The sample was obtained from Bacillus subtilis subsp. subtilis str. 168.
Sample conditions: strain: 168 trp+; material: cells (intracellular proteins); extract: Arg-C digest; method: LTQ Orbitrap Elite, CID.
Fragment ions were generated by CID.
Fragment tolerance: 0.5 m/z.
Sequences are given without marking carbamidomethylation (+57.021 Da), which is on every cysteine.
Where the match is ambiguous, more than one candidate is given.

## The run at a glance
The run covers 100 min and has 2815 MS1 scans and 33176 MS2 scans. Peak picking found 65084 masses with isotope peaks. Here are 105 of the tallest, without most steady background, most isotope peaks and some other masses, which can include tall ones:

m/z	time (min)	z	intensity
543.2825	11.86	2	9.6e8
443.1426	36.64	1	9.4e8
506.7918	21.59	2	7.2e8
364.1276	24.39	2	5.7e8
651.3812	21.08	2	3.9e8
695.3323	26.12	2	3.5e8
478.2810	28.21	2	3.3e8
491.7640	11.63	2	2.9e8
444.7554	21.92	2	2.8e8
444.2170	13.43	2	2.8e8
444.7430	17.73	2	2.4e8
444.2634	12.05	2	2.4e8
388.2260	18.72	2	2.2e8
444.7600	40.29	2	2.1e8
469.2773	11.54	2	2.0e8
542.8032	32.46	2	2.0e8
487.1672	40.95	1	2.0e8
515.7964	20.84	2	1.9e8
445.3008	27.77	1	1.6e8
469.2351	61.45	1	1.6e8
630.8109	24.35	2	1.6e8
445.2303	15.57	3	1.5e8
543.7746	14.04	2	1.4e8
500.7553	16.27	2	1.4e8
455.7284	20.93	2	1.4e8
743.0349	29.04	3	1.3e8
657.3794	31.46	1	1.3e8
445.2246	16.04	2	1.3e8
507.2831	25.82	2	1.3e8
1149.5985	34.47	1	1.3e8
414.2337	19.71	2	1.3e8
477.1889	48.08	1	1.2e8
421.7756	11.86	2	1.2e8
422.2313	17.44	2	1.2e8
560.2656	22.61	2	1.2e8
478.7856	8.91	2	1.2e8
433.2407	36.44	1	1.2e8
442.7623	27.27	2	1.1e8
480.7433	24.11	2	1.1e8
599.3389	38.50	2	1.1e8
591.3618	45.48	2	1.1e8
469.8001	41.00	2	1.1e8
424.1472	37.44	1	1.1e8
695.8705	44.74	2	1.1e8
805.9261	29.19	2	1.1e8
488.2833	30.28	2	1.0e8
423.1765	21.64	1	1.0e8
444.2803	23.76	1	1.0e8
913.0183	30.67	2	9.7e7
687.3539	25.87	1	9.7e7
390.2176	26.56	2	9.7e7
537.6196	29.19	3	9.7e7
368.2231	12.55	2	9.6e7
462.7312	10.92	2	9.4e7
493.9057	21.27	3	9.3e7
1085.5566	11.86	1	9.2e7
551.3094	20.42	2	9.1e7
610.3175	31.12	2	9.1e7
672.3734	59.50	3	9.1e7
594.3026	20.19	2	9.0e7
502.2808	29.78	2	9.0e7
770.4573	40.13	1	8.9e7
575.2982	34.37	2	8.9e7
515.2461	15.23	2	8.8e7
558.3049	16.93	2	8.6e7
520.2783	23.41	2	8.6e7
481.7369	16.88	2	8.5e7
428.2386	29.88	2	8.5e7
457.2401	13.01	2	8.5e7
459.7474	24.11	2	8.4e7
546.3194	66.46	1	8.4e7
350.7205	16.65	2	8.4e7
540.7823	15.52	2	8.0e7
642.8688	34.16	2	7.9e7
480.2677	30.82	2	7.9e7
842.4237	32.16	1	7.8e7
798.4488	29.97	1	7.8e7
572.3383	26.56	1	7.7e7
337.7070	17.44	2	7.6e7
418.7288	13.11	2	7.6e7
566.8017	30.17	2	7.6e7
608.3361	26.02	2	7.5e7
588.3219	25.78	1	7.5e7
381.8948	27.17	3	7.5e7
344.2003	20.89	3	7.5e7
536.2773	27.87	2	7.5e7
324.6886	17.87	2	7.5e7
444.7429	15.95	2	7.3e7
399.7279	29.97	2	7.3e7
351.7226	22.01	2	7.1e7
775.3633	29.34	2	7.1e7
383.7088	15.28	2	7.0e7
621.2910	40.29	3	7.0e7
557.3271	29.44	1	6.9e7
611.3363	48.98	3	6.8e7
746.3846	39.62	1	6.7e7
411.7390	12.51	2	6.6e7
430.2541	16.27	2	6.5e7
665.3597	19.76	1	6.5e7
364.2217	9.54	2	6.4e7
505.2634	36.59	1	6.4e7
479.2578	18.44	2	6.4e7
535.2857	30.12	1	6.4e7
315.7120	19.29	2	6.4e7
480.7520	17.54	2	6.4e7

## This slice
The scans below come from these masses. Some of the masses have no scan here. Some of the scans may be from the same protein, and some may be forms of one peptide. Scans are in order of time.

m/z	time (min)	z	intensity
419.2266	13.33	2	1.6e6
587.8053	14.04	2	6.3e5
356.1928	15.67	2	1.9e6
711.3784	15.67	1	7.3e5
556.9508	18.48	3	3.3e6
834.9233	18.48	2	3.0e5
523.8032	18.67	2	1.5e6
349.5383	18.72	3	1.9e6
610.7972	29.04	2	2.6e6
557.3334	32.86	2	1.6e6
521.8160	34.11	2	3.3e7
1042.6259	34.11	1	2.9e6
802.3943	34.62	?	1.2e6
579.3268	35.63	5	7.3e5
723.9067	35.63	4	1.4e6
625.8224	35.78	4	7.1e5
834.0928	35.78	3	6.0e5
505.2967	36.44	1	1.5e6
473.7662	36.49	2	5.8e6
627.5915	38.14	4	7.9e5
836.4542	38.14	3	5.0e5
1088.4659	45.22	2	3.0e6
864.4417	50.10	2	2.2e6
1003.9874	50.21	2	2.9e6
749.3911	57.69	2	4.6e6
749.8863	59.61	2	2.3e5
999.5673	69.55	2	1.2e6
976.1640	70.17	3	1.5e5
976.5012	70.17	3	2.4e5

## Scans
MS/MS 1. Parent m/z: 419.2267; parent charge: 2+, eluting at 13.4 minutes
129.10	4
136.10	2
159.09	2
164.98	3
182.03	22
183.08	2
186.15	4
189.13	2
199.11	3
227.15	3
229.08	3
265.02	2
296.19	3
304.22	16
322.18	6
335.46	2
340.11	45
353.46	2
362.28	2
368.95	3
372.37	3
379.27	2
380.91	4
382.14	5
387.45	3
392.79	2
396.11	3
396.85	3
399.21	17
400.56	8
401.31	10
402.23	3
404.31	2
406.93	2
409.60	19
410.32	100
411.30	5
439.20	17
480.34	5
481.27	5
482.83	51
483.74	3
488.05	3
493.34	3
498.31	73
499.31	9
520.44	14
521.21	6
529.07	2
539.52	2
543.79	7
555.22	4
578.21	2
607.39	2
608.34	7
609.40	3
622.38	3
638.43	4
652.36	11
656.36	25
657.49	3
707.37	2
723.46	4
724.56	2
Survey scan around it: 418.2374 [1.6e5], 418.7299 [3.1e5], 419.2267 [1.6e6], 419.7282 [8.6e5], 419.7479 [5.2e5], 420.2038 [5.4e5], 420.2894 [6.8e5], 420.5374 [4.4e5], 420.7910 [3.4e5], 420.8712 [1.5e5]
Annotated peaks:
mz,ion
182.03,y1
340.11,y3
439.20,y4
652.36,y6
186.15,b2
399.21,b4
498.31,b5
555.22,b6
656.36,b7
382.14,b4-NH3
480.34,b5-H2O
481.27,b5-NH3
638.43,b7-H2O
410.32,parent-H2O++
136.10,immonium Y
499.31,b5 13C
657.49,b7 13C
Matches:
1) GKNVVGTY, 98%
From: 6-phosphogluconate dehydrogenase, NADP(+)-dependent, decarboxylating (gndA, P80859)

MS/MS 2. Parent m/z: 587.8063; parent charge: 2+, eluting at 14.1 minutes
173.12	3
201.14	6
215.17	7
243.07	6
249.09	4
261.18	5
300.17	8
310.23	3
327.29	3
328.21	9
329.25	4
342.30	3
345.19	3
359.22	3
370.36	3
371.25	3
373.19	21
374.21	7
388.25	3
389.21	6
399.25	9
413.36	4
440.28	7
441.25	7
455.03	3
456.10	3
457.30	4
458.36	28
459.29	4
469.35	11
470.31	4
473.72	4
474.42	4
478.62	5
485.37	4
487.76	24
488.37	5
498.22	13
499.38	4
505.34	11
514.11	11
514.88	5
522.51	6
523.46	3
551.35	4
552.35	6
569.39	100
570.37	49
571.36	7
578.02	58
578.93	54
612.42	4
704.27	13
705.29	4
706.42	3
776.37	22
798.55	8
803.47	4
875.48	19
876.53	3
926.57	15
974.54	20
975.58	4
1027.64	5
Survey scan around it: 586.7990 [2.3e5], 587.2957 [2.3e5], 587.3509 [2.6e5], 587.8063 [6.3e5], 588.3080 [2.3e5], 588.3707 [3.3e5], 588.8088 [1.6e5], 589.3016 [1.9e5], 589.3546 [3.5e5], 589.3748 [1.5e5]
Annotated peaks:
mz,ion
249.09,y2
776.37,y7
875.48,y8
974.54,y9
487.76,y9++
201.14,b2
300.17,b3
399.25,b4
612.42,b6
798.55,b8
926.57,b9
1027.64,b10
359.22,y3-H2O
505.34,b10-H2O++
173.12,a2
371.25,a4
876.53,y8 13C
975.58,y9 13C
Matches:
1) TVVVGRGEQTE, 99%
From: Iron-sulfur cluster assembly protein SufD (sufD, O32165)

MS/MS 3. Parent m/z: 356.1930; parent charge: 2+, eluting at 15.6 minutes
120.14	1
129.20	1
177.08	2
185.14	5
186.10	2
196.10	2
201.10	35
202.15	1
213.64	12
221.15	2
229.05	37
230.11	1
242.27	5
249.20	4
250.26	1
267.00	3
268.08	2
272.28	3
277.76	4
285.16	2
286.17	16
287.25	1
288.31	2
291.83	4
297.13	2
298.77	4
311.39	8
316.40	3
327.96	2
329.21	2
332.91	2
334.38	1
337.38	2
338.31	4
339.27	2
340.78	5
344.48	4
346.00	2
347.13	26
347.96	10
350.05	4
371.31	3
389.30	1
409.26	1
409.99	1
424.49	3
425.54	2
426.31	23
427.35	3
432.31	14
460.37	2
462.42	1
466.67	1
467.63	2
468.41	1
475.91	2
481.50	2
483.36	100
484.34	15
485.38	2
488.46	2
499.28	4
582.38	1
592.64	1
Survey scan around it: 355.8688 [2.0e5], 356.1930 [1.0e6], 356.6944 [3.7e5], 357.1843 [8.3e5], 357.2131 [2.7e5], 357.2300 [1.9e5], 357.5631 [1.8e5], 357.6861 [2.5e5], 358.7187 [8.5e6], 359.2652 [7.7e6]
Annotated peaks:
mz,ion
272.28,y2
329.21,y3
426.31,y4
213.64,y4++
483.36,y5
229.05,b2
286.17,b3
311.39,y3-H2O
201.10,a2
347.13,parent-H2O++
427.35,y4 13C
484.34,y5 13C
Matches:
1) DLGPGPR, 98%
From: Succinate dehydrogenase iron-sulfur subunit (sdhB, P08066)

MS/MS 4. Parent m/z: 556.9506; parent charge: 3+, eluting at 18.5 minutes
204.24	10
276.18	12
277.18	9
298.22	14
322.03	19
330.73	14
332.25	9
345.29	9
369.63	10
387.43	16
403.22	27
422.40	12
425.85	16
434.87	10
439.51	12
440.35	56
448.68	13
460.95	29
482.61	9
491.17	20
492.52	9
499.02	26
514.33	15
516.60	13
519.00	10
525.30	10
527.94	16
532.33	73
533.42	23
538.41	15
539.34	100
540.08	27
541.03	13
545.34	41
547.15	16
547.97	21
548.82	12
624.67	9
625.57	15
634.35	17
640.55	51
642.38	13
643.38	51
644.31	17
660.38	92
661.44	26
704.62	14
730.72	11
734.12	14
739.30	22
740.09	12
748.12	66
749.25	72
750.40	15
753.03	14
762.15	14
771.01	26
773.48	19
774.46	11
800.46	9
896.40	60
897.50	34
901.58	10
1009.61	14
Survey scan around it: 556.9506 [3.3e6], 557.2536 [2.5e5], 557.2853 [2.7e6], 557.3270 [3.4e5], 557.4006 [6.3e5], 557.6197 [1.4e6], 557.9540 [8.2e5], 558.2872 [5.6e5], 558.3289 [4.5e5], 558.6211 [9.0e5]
Annotated peaks:
mz,ion
204.24,y2
332.25,y3
403.22,y4
532.33,y5
660.38,y6
330.73,y6++
773.48,y7
387.43,y7++
460.95,y8++
525.30,y9++
640.55,y11++
704.62,y12++
748.12,y13++
491.17,b5
749.25,b7
896.40,b8
448.68,b8++
762.15,b14++
514.33,y5-H2O
642.38,y6-H2O
643.38,y6-NH3
753.03,b14-H2O++
533.42,y5 13C
644.31,y6-NH3 13C
661.44,y6 13C
750.40,b7 13C
774.46,y7 13C
897.50,b8 13C
Matches:
1) SSSKTEEFLQEAKGK, 99%
From: 6-phosphogluconate dehydrogenase, NADP(+)-dependent, decarboxylating (gndA, P80859)

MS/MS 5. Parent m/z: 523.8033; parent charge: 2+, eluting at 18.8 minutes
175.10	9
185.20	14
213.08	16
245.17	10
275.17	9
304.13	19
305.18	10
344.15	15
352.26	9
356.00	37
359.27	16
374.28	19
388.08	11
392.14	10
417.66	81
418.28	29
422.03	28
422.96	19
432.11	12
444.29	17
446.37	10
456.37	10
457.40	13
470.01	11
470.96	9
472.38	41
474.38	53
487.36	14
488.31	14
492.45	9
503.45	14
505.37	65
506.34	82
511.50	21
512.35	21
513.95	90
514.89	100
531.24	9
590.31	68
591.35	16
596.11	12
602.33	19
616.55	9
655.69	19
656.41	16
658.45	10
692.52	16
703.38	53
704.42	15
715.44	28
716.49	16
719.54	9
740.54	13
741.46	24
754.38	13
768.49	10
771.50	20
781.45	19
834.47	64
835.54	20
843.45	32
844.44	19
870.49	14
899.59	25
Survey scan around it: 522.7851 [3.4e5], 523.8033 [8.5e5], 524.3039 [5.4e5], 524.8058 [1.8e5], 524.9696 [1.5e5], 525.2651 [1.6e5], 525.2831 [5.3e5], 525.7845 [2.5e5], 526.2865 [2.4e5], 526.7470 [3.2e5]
Annotated peaks:
mz,ion
175.10,y1
374.28,y3
503.45,y4
590.31,y5
703.38,y6
352.26,y6++
834.47,y7
417.66,y7++
474.38,y8++
213.08,b2
344.15,b3
457.40,b4
185.20,a2
514.89,parent-H2O++
591.35,y5 13C
704.42,y6 13C
835.54,y7 13C
Matches:
1) VLMLSEKAR, 98%
From: Iron-sulfur cluster assembly protein SufD (sufD, O32165)

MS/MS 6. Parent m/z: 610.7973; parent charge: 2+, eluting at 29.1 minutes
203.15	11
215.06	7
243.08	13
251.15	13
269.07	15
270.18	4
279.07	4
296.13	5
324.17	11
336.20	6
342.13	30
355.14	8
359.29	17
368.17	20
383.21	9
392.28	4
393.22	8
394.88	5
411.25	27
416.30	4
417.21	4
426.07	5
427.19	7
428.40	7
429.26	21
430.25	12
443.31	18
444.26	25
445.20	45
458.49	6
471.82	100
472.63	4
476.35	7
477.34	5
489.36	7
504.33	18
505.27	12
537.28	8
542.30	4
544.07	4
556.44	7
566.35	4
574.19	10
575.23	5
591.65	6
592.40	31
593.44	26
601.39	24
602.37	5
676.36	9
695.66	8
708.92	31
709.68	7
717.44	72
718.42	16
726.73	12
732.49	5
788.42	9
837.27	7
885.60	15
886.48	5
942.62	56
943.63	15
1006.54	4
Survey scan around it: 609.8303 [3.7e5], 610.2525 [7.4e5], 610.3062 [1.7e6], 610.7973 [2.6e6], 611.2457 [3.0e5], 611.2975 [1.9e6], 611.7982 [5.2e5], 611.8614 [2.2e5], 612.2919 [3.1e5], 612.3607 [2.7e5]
Annotated peaks:
mz,ion
489.36,y4
717.44,y6
359.29,y6++
788.42,y7
394.88,y7++
885.60,y8
443.31,y8++
942.62,y9
471.82,y9++
279.07,b2
336.20,b3
504.33,b5
601.39,b6
732.49,b7
416.30,b4-NH3
251.15,a2
476.35,a5
718.42,y6 13C
886.48,y8 13C
943.63,y9 13C
Matches:
1) FMGPAPMSQVR, 99%
From: Succinate dehydrogenase iron-sulfur subunit (sdhB, P08066)

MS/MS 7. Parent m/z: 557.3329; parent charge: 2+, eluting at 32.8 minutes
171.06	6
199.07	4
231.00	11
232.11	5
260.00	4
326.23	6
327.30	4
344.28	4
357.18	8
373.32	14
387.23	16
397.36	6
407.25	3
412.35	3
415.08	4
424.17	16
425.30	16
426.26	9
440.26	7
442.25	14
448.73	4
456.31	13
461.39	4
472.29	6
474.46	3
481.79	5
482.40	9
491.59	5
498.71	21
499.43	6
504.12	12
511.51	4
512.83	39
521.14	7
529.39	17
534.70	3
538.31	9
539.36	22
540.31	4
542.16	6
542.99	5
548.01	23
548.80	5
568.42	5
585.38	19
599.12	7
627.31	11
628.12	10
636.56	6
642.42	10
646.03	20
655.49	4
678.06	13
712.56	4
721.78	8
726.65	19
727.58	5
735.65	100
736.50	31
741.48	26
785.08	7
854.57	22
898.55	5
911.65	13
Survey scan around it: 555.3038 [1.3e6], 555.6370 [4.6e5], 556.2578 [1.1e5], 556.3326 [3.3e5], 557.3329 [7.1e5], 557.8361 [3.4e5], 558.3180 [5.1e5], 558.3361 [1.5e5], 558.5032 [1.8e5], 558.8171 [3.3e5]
Annotated peaks:
mz,ion
373.32,y4
529.39,y6
898.55,y9
344.28,b3
585.38,b5
741.48,b7
854.57,b8
911.65,b9
456.31,b9++
512.83,b10++
199.07,b2-NH3
326.23,b3-H2O
568.42,b5-NH3
642.42,b6 or y7
Matches:
1) SKQQIGVIGLA, 99%
From: 6-phosphogluconate dehydrogenase, NADP(+)-dependent, decarboxylating (gndA, P80859)

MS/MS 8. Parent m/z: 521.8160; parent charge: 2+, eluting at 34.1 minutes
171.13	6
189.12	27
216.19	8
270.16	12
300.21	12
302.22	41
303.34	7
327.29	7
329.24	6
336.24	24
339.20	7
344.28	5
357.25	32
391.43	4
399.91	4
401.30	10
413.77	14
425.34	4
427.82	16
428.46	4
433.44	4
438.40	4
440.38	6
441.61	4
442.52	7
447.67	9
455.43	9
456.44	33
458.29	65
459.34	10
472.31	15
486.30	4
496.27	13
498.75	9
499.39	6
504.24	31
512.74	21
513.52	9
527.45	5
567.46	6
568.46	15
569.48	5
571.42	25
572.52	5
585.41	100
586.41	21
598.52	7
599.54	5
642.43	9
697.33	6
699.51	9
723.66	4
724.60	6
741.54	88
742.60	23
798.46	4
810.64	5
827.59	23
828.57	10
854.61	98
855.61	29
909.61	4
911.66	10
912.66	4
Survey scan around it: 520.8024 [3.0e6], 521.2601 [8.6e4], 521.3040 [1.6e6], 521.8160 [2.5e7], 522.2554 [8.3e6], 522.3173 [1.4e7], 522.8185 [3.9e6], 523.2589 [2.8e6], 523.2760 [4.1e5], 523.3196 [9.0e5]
Against scan 7, this peptide measures about 71.03 Da lighter. The peaks in common include scan 7's b3, b5, b7, b8, b9 and b9++. Moved by the same mass: scan 7's y4 to 302.22 (y3 here), y6 to 458.29 (y5 here), y9 to 827.59 (y8 here).
Annotated peaks:
mz,ion
189.12,y2
302.22,y3
401.30,y4
458.29,y5
571.42,y6
699.51,y7
827.59,y8
216.19,b2
344.28,b3
472.31,b4
585.41,b5
642.43,b6
741.54,b7
854.61,b8
427.82,b8++
911.66,b9
456.44,b9++
171.13,y2-H2O
440.38,y5-H2O
327.29,b3-NH3
567.46,b5-H2O
512.74,parent-H2O++
459.34,y5 13C
572.52,y6 13C
586.41,b5 13C
742.60,b7 13C
828.57,y8 13C
855.61,b8 13C
912.66,b9 13C
Matches:
1) SKQQIGVIGL, 99%
From: 6-phosphogluconate dehydrogenase, NADP(+)-dependent, decarboxylating (gndA, P80859)

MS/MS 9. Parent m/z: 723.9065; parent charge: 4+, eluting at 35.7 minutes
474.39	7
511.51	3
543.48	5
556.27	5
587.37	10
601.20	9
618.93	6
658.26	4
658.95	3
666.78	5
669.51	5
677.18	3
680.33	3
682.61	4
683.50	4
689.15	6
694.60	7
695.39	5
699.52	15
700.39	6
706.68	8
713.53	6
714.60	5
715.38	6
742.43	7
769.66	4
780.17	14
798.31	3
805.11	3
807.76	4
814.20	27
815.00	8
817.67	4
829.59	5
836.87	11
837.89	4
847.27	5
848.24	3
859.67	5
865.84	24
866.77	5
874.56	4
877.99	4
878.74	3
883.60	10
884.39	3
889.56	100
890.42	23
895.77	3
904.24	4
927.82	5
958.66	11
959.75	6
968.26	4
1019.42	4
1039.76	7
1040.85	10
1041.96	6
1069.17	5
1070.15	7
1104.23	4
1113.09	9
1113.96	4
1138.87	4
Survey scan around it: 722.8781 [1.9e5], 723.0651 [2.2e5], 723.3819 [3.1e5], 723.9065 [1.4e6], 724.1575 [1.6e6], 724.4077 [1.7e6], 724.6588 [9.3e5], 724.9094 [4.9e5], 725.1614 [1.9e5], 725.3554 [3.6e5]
Annotated peaks:
mz,ion
474.39,y4
587.37,y5
829.59,y7
958.66,y8
601.20,y10++
814.20,y14++
1040.85,y18++
1113.09,y20++
780.17,y21+++
836.87,y23+++
865.84,y24+++
889.56,y25+++
669.51,b7
1039.76,b11
1138.87,b12
883.60,y25-H2O+++ or y25-NH3+++
959.75,y8 13C
Matches:
1) VKASGLLSGPEVKPVTENKEELIEAVR, 99%
From: 6-phosphogluconate dehydrogenase, NADP(+)-dependent, decarboxylating (gndA, P80859)

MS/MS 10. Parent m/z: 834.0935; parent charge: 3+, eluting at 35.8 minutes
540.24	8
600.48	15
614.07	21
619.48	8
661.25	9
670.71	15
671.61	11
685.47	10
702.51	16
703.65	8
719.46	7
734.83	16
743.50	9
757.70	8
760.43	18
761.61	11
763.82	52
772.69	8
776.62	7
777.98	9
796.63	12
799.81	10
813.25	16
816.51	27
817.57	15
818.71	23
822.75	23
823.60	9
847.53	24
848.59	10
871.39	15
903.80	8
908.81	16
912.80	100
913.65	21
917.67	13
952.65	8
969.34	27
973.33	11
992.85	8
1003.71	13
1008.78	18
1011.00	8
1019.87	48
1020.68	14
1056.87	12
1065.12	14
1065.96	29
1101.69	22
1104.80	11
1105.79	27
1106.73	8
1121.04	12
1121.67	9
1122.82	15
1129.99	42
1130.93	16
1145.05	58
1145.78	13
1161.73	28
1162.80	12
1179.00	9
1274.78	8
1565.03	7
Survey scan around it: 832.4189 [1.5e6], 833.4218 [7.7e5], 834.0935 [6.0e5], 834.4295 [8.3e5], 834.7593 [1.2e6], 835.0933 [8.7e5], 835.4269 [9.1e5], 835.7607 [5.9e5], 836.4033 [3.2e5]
Annotated peaks:
mz,ion
760.43,y8
847.53,y9
1003.71,y11
1104.80,y12
1161.73,y13
1274.78,y14
908.81,y19++
973.33,y20++
1008.78,y21++
1065.12,y22++
1129.99,y23++
685.47,b6
540.24,b10++
614.07,b11++
670.71,b12++
777.98,b15++
871.39,b17++
992.85,b20++
743.50,y8-NH3
818.71,b16-H2O++
761.61,y8 13C
848.59,y9 13C
1162.80,y13 13C
Matches:
1) NKELAESGIHFIGTGVSGGEEGALK, 99%
From: 6-phosphogluconate dehydrogenase, NADP(+)-dependent, decarboxylating (gndA, P80859)

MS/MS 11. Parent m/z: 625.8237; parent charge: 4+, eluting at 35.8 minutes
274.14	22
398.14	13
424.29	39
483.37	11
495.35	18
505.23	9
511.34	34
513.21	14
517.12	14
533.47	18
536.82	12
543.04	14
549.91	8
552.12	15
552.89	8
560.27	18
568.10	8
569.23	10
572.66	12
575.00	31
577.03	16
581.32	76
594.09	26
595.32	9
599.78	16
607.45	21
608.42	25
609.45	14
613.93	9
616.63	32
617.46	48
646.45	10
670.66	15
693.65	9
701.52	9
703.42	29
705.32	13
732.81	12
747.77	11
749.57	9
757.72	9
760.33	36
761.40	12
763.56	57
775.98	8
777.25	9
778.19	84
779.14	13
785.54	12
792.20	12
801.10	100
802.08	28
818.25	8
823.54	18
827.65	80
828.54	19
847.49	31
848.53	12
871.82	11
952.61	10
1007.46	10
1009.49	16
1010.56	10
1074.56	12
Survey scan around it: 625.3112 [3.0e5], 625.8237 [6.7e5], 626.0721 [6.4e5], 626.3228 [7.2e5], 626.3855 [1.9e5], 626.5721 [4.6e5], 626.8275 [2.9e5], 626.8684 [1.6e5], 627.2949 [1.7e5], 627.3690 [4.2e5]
The same neutral mass as scan 10, at another charge and at about the same time. Recurring here: scan 10's b11++, b12++, b15++, y8 and y9.
Annotated peaks:
mz,ion
646.45,y6
703.42,y7
760.33,y8
847.49,y9
424.29,y9++
613.93,b11++
670.66,b12++
749.57,b14++
778.19,b15++
827.65,b16++
581.32,y13++ or b17+++
761.40,y8 13C
848.53,y9 13C
Matches:
1) NKELAESGIHFIGTGVSGGEEGALK, 99%
From: 6-phosphogluconate dehydrogenase, NADP(+)-dependent, decarboxylating (gndA, P80859)

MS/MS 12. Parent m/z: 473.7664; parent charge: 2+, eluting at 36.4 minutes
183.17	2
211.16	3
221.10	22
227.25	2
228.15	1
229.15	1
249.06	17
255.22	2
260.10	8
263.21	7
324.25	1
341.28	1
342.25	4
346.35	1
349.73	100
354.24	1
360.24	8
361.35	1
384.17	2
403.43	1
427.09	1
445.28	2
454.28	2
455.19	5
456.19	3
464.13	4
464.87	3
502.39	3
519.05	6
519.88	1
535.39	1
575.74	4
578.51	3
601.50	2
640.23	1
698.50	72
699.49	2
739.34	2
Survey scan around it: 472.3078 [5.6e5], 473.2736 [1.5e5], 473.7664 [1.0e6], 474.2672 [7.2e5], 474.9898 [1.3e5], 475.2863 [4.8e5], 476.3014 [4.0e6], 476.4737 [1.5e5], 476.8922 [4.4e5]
Annotated peaks:
mz,ion
502.39,y4
698.50,y6
349.73,y6++
249.06,b2
221.10,a2
464.87,parent-H2O++
699.49,y6 13C
Matches:
1) TFPVVRDL, 95%
From: Succinate dehydrogenase iron-sulfur subunit (sdhB, P08066)

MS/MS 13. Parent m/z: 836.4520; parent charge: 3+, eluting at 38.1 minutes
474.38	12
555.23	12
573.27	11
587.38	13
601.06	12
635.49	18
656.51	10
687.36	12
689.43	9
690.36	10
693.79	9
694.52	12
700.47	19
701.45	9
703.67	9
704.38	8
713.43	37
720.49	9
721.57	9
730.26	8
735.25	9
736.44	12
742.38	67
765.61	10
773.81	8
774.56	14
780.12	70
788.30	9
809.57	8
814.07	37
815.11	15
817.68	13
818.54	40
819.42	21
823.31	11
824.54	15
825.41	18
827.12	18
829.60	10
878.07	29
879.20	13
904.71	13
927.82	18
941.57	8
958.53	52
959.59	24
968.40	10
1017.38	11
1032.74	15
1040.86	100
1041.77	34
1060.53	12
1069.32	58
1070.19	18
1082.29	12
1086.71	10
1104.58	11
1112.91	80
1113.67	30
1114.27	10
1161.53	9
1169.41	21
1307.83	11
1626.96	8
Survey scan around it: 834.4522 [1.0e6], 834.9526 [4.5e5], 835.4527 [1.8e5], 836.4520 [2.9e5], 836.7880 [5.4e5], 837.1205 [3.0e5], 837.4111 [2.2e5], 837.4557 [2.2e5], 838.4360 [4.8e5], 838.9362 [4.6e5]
Relative to scan 9, this peptide measures about 385.26 Da lighter. The peaks in common include that scan's y5, y7, y8, y10++, y14++, y18++, y20++ and y21+++.
Annotated peaks:
mz,ion
474.38,y4
587.38,y5
700.47,y6
829.60,y7
958.53,y8
1086.71,y9
601.06,y10++
765.61,y13++
1626.96,y14
814.07,y14++
878.07,y15++
927.82,y16++
1040.86,y18++
1069.32,y19++
713.43,y19+++
1112.91,y20++
742.38,y20+++
1169.41,y21++
780.12,y21+++
817.68,y22+++
1307.83,b13
904.71,b17++
1082.29,b20++
941.57,y8-NH3
701.45,y6 13C
959.59,y8 13C
Matches:
1) GLLSGPEVKPVTENKEELIEAVR, 90%
From: 6-phosphogluconate dehydrogenase, NADP(+)-dependent, decarboxylating (gndA, P80859)

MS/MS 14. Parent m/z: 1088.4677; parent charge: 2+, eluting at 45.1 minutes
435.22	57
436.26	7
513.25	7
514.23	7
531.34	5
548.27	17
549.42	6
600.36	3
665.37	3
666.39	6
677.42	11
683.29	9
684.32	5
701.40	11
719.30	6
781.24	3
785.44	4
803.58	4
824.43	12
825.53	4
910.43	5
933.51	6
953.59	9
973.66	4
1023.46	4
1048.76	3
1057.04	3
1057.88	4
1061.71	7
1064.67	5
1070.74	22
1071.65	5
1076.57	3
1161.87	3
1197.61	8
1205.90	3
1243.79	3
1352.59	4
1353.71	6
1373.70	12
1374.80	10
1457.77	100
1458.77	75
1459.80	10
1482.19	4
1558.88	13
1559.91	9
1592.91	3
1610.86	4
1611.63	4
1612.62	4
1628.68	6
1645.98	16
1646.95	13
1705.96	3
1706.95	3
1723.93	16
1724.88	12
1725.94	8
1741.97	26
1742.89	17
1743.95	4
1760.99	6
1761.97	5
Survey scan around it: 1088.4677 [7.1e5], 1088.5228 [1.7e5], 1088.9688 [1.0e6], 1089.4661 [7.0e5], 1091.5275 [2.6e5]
Annotated peaks:
mz,ion
435.22,y3
548.27,y4
677.42,y5
824.43,y6
953.59,y7
1197.61,y9
1457.77,y11
1558.88,y12
1645.98,y13
1760.99,y14
719.30,b7
1352.59,b12
1628.68,b14
1741.97,b15
1064.67,y8-H2O
513.25,b5-H2O
600.36,b6-H2O
701.40,b7-H2O
1076.57,b10-H2O
1610.86,b14-H2O
1723.93,b15-H2O
436.26,y3 13C
549.42,y4 13C
825.53,y6 13C
1458.77,y11 13C
1559.91,y12 13C
1646.95,y13 13C
1724.88,b15-H2O 13C
1742.89,b15 13C
1761.97,y14 13C
Matches:
1) QDTADSTPYDEEFEIPYR, 99%
From: Succinate dehydrogenase iron-sulfur subunit (sdhB, P08066)

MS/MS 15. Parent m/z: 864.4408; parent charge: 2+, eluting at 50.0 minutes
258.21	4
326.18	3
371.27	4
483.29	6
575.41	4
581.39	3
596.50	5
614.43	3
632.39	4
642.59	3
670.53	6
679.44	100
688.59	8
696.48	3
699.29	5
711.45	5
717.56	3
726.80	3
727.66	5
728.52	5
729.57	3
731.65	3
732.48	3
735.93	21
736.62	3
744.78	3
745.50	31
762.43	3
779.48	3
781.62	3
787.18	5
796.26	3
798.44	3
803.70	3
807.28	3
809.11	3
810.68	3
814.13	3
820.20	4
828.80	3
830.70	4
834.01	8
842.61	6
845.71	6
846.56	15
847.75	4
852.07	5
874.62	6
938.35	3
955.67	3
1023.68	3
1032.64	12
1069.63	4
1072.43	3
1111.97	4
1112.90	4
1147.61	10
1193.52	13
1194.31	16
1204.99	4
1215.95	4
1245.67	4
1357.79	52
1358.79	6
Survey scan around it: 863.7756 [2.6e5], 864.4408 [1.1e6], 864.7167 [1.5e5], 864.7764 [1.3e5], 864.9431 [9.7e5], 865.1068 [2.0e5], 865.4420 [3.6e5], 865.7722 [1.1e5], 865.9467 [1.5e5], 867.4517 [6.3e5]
Annotated peaks:
mz,ion
483.29,y5
596.50,y6
711.45,y7
874.62,y8
1032.64,y10
1147.61,y11
1357.79,y13
679.44,y13++
735.93,y14++
258.21,b2
371.27,b3
581.39,b5
696.48,b6
1245.67,b11
1358.79,y13 13C
Matches:
1) AWIPIDGTYDLGPGPR, 99%
From: Succinate dehydrogenase iron-sulfur subunit (sdhB, P08066)

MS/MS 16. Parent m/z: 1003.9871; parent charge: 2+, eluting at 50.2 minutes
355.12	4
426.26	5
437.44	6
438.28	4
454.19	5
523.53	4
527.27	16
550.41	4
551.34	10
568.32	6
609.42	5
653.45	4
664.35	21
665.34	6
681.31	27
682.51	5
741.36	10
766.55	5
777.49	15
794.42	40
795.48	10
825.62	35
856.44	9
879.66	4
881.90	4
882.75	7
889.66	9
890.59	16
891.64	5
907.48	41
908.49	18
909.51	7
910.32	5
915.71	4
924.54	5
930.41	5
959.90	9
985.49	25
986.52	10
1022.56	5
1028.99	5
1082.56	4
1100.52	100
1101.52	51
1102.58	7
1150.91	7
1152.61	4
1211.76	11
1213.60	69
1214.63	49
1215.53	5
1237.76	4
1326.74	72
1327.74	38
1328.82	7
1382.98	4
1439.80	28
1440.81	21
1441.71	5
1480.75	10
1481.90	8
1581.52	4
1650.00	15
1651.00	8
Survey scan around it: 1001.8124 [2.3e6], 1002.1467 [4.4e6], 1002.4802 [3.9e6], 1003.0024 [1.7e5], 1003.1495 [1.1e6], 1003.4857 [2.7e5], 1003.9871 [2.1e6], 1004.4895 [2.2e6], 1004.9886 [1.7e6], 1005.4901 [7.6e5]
Annotated peaks:
mz,ion
355.12,y4
426.26,y5
527.27,y6
741.36,y8
856.44,y9
985.49,y10
1100.52,y11
1213.60,y12
1326.74,y13
1439.80,y14
1650.00,y16
825.62,y16++
568.32,b6
681.31,b7
794.42,b8
907.48,b9
1022.56,b10
1480.75,b14
1082.56,y11-H2O
550.41,b6-H2O
551.34,b6-NH3
664.35,b7-NH3
777.49,b8-NH3
889.66,b9-H2O
890.59,b9-NH3
653.45,a7
766.55,a8
879.66,a9
665.34,b7-NH3 13C
682.51,b7 13C
795.48,b8 13C
891.64,b9-NH3 13C
908.49,b9 13C
986.52,y10 13C
1101.52,y11 13C
1214.63,y12 13C
1327.74,y13 13C
1440.81,y14 13C
1481.90,b14 13C
1651.00,y16 13C
Matches:
1) GDANPILLIDEDDVTAGHAA, 99%
From: Iron-sulfur cluster assembly protein SufD (sufD, O32165)

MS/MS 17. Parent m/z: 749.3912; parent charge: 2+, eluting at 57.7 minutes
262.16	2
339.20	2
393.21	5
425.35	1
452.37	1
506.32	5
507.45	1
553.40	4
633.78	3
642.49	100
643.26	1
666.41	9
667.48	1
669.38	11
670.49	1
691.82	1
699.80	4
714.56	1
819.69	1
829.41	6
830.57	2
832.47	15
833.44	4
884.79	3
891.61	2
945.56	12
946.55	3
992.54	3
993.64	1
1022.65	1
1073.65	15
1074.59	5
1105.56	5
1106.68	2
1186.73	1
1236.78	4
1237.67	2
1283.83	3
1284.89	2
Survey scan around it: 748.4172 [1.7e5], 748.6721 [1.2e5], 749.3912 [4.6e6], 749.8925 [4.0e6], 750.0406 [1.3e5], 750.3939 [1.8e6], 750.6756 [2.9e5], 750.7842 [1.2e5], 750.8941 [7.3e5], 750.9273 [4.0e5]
Annotated peaks:
mz,ion
262.16,y2
393.21,y3
506.32,y4
669.38,y5
832.47,y6
945.56,y7
1073.65,y8
1283.83,y10
642.49,y10++
699.80,y11++
553.40,b5
666.41,b6
829.41,b7
992.54,b8
1105.56,b9
1236.78,b10
507.45,y4 13C
667.48,b6 13C
670.49,y5 13C
830.57,b7 13C
833.44,y6 13C
946.55,y7 13C
993.64,b8 13C
1074.59,y8 13C
1106.68,b9 13C
1237.67,b10 13C
1284.89,y10 13C
Matches:
1) VDPIQLYYLMSR, 99%
From: Iron-sulfur cluster assembly protein SufD (sufD, O32165)

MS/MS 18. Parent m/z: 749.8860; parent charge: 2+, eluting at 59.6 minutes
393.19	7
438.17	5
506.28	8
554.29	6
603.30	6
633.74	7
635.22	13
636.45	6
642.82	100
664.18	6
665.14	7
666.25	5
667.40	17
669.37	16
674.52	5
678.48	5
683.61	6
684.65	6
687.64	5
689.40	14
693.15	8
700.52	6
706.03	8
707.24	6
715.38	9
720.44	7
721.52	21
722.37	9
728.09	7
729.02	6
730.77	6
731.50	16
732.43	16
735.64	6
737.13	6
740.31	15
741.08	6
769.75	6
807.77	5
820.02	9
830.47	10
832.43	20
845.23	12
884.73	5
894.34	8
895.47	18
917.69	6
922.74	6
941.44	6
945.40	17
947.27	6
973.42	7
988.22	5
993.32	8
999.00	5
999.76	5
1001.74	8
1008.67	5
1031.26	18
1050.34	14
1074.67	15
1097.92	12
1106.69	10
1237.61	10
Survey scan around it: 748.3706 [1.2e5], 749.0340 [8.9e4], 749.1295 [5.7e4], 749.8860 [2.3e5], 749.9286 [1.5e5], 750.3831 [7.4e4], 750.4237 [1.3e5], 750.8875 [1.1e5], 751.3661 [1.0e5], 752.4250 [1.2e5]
Against scan 17, this peptide measures about 0.99 Da heavier. Shared peaks include scan 17's y3, y4, y5, y6, y7 and y10++.
Annotated peaks:
mz,ion
393.19,y3
506.28,y4
669.37,y5
832.43,y6
945.40,y7
1074.67,y8
642.82,y10++
700.52,y11++
554.29,b5
667.40,b6
830.47,b7
1106.69,b9
1237.61,b10
Matches:
1) VDPIQ(+0.98)LYYLMSR, 99%
From: Iron-sulfur cluster assembly protein SufD (sufD, O32165)

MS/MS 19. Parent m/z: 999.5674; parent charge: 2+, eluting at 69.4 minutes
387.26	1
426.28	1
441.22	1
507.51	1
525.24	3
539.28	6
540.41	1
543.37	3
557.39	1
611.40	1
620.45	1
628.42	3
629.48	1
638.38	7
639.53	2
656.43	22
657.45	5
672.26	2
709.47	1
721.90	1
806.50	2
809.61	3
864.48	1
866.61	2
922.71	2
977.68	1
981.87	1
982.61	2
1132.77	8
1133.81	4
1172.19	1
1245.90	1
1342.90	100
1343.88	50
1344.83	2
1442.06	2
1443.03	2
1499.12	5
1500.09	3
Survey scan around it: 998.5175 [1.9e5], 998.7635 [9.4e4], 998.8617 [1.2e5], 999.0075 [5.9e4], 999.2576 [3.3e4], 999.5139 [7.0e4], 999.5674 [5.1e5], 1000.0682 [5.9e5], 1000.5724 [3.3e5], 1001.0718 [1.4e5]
Annotated peaks:
mz,ion
809.61,y7
1132.77,y10
1342.90,y12
1442.06,y13
1499.12,y14
656.43,b7
866.61,b9
539.28,b6-H2O
638.38,b7-H2O
628.42,a7
540.41,b6-H2O 13C
639.53,b7-H2O 13C
657.45,b7 13C
1133.81,y10 13C
1343.88,y12 13C
1443.03,y13 13C
1500.09,y14 13C
Matches:
1) SALDLGVPLPIITESVFAR, 99%
From: 6-phosphogluconate dehydrogenase, NADP(+)-dependent, decarboxylating (gndA, P80859)

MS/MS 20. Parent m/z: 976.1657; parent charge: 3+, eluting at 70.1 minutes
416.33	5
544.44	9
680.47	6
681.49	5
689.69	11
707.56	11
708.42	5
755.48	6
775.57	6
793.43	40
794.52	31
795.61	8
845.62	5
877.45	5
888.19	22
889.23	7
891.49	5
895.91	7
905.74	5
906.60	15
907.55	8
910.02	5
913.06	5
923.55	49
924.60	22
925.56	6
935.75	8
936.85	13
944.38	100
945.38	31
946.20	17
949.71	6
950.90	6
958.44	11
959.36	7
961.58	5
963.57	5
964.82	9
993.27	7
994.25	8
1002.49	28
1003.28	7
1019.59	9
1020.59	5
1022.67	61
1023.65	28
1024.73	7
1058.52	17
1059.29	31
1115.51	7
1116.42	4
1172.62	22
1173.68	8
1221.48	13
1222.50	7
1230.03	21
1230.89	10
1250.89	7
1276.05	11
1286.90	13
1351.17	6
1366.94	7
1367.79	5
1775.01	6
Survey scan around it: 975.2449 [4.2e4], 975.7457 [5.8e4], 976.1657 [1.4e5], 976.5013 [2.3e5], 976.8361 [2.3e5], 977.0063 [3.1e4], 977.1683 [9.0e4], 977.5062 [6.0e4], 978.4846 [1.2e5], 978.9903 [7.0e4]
Annotated peaks:
mz,ion
416.33,y4
544.44,y5
707.56,y6
794.52,y7
923.55,y8
1022.67,y9
689.69,y12++
1775.01,y15
888.19,y15++
1230.03,y21++
775.57,b13++
936.85,y16-H2O++
993.27,y17-H2O++
793.43,b7-H2O
906.60,b8-H2O
1019.59,b9-H2O
944.38,b16-H2O++
1002.49,b17++ or y17++
1276.05,b22-H2O++ or b22-NH3++
708.42,y6 13C
795.61,y7 13C
1023.65,y9 13C
Matches:
1) EPELDNLLLDSYFKNIVESYQGALR, 99%
From: 6-phosphogluconate dehydrogenase, NADP(+)-dependent, decarboxylating (gndA, P80859)

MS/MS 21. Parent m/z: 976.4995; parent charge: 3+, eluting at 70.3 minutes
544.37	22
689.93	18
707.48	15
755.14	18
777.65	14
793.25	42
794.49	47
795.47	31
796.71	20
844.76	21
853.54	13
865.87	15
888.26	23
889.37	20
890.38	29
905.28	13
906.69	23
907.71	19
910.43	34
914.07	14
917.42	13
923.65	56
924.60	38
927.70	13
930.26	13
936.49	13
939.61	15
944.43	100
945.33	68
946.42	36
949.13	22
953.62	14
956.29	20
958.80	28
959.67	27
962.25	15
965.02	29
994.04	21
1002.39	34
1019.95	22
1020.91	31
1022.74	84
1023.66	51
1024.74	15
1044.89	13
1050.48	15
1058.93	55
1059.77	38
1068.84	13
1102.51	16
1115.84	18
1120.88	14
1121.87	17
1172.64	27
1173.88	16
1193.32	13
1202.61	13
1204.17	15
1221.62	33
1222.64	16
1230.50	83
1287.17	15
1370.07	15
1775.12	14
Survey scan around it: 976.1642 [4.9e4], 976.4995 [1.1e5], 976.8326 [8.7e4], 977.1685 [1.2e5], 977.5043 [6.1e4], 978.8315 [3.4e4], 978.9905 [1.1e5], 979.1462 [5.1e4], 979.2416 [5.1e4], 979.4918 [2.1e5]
Relative to scan 20, this peptide measures about 1.00 Da heavier. Recurring here: scan 20's y5, y6, y7, y8, y9, y12++ and y21++.
Annotated peaks:
mz,ion
544.37,y5
707.48,y6
794.49,y7
923.65,y8
1022.74,y9
689.93,y12++
1002.39,y17++
1115.84,y19++
1172.64,y20++
1230.50,y21++
1287.17,y22++
953.62,b16++
888.26,b15-H2O++ or y15++
906.69,b8-H2O or y8-NH3
1058.93,y18++ or b18-H2O++
1023.66,y9 13C
Matches:
1) EPELDNLLLDSYFKN(+0.98)IVESYQGALR, 90%
From: 6-phosphogluconate dehydrogenase, NADP(+)-dependent, decarboxylating (gndA, P80859)

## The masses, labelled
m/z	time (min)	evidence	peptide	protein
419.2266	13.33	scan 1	GKNVVGTY	gndA
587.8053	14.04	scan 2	TVVVGRGEQTE	sufD
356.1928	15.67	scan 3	DLGPGPR	sdhB
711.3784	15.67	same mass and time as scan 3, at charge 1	DLGPGPR	sdhB
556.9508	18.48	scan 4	SSSKTEEFLQEAKGK	gndA
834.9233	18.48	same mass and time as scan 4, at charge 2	SSSKTEEFLQEAKGK	gndA
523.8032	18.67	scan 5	VLMLSEKAR	sufD
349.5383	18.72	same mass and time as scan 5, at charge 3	VLMLSEKAR	sufD
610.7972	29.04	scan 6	FMGPAPMSQVR	sdhB
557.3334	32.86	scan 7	SKQQIGVIGLA	gndA
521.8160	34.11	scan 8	SKQQIGVIGL	gndA
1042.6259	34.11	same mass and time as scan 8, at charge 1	SKQQIGVIGL	gndA
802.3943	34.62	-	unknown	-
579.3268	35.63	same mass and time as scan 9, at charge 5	VKASGLLSGPEVKPVTENKEELIEAVR	gndA
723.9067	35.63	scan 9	VKASGLLSGPEVKPVTENKEELIEAVR	gndA
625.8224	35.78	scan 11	NKELAESGIHFIGTGVSGGEEGALK	gndA
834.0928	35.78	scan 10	NKELAESGIHFIGTGVSGGEEGALK	gndA
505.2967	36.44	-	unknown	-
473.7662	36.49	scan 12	TFPVVRDL	sdhB
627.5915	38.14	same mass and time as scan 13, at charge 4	GLLSGPEVKPVTENKEELIEAVR	gndA
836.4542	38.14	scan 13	GLLSGPEVKPVTENKEELIEAVR	gndA
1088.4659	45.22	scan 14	QDTADSTPYDEEFEIPYR	sdhB
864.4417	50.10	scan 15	AWIPIDGTYDLGPGPR	sdhB
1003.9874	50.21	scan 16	GDANPILLIDEDDVTAGHAA	sufD
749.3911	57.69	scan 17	VDPIQLYYLMSR	sufD
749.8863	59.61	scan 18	VDPIQ(+0.98)LYYLMSR	sufD
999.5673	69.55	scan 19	SALDLGVPLPIITESVFAR	gndA
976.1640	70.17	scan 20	EPELDNLLLDSYFKNIVESYQGALR	gndA
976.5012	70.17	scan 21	EPELDNLLLDSYFKN(+0.98)IVESYQGALR	gndA

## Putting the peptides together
- Scans 1, 4, 7, 8, 9, 10, 11, 13, 19, 20 and 21: 9 peptides of 6-phosphogluconate dehydrogenase, NADP(+)-dependent, decarboxylating (gndA, P80859). These scans cover residues 2-12, 35-55, 112-136, 269-287, 297-323 and 382-406 of its 469 residues.
- Scans 2, 5, 16, 17 and 18: 4 peptides of Iron-sulfur cluster assembly protein SufD (sufD, O32165). These scans cover residues 290-300, 352-380 and 385-396 of its 437 residues.
- Scans 3, 6, 12, 14 and 15: 5 peptides of Succinate dehydrogenase iron-sulfur subunit (sdhB, P08066). These scans cover residues 14-31, 102-109, 125-140 and 174-184 of its 253 residues.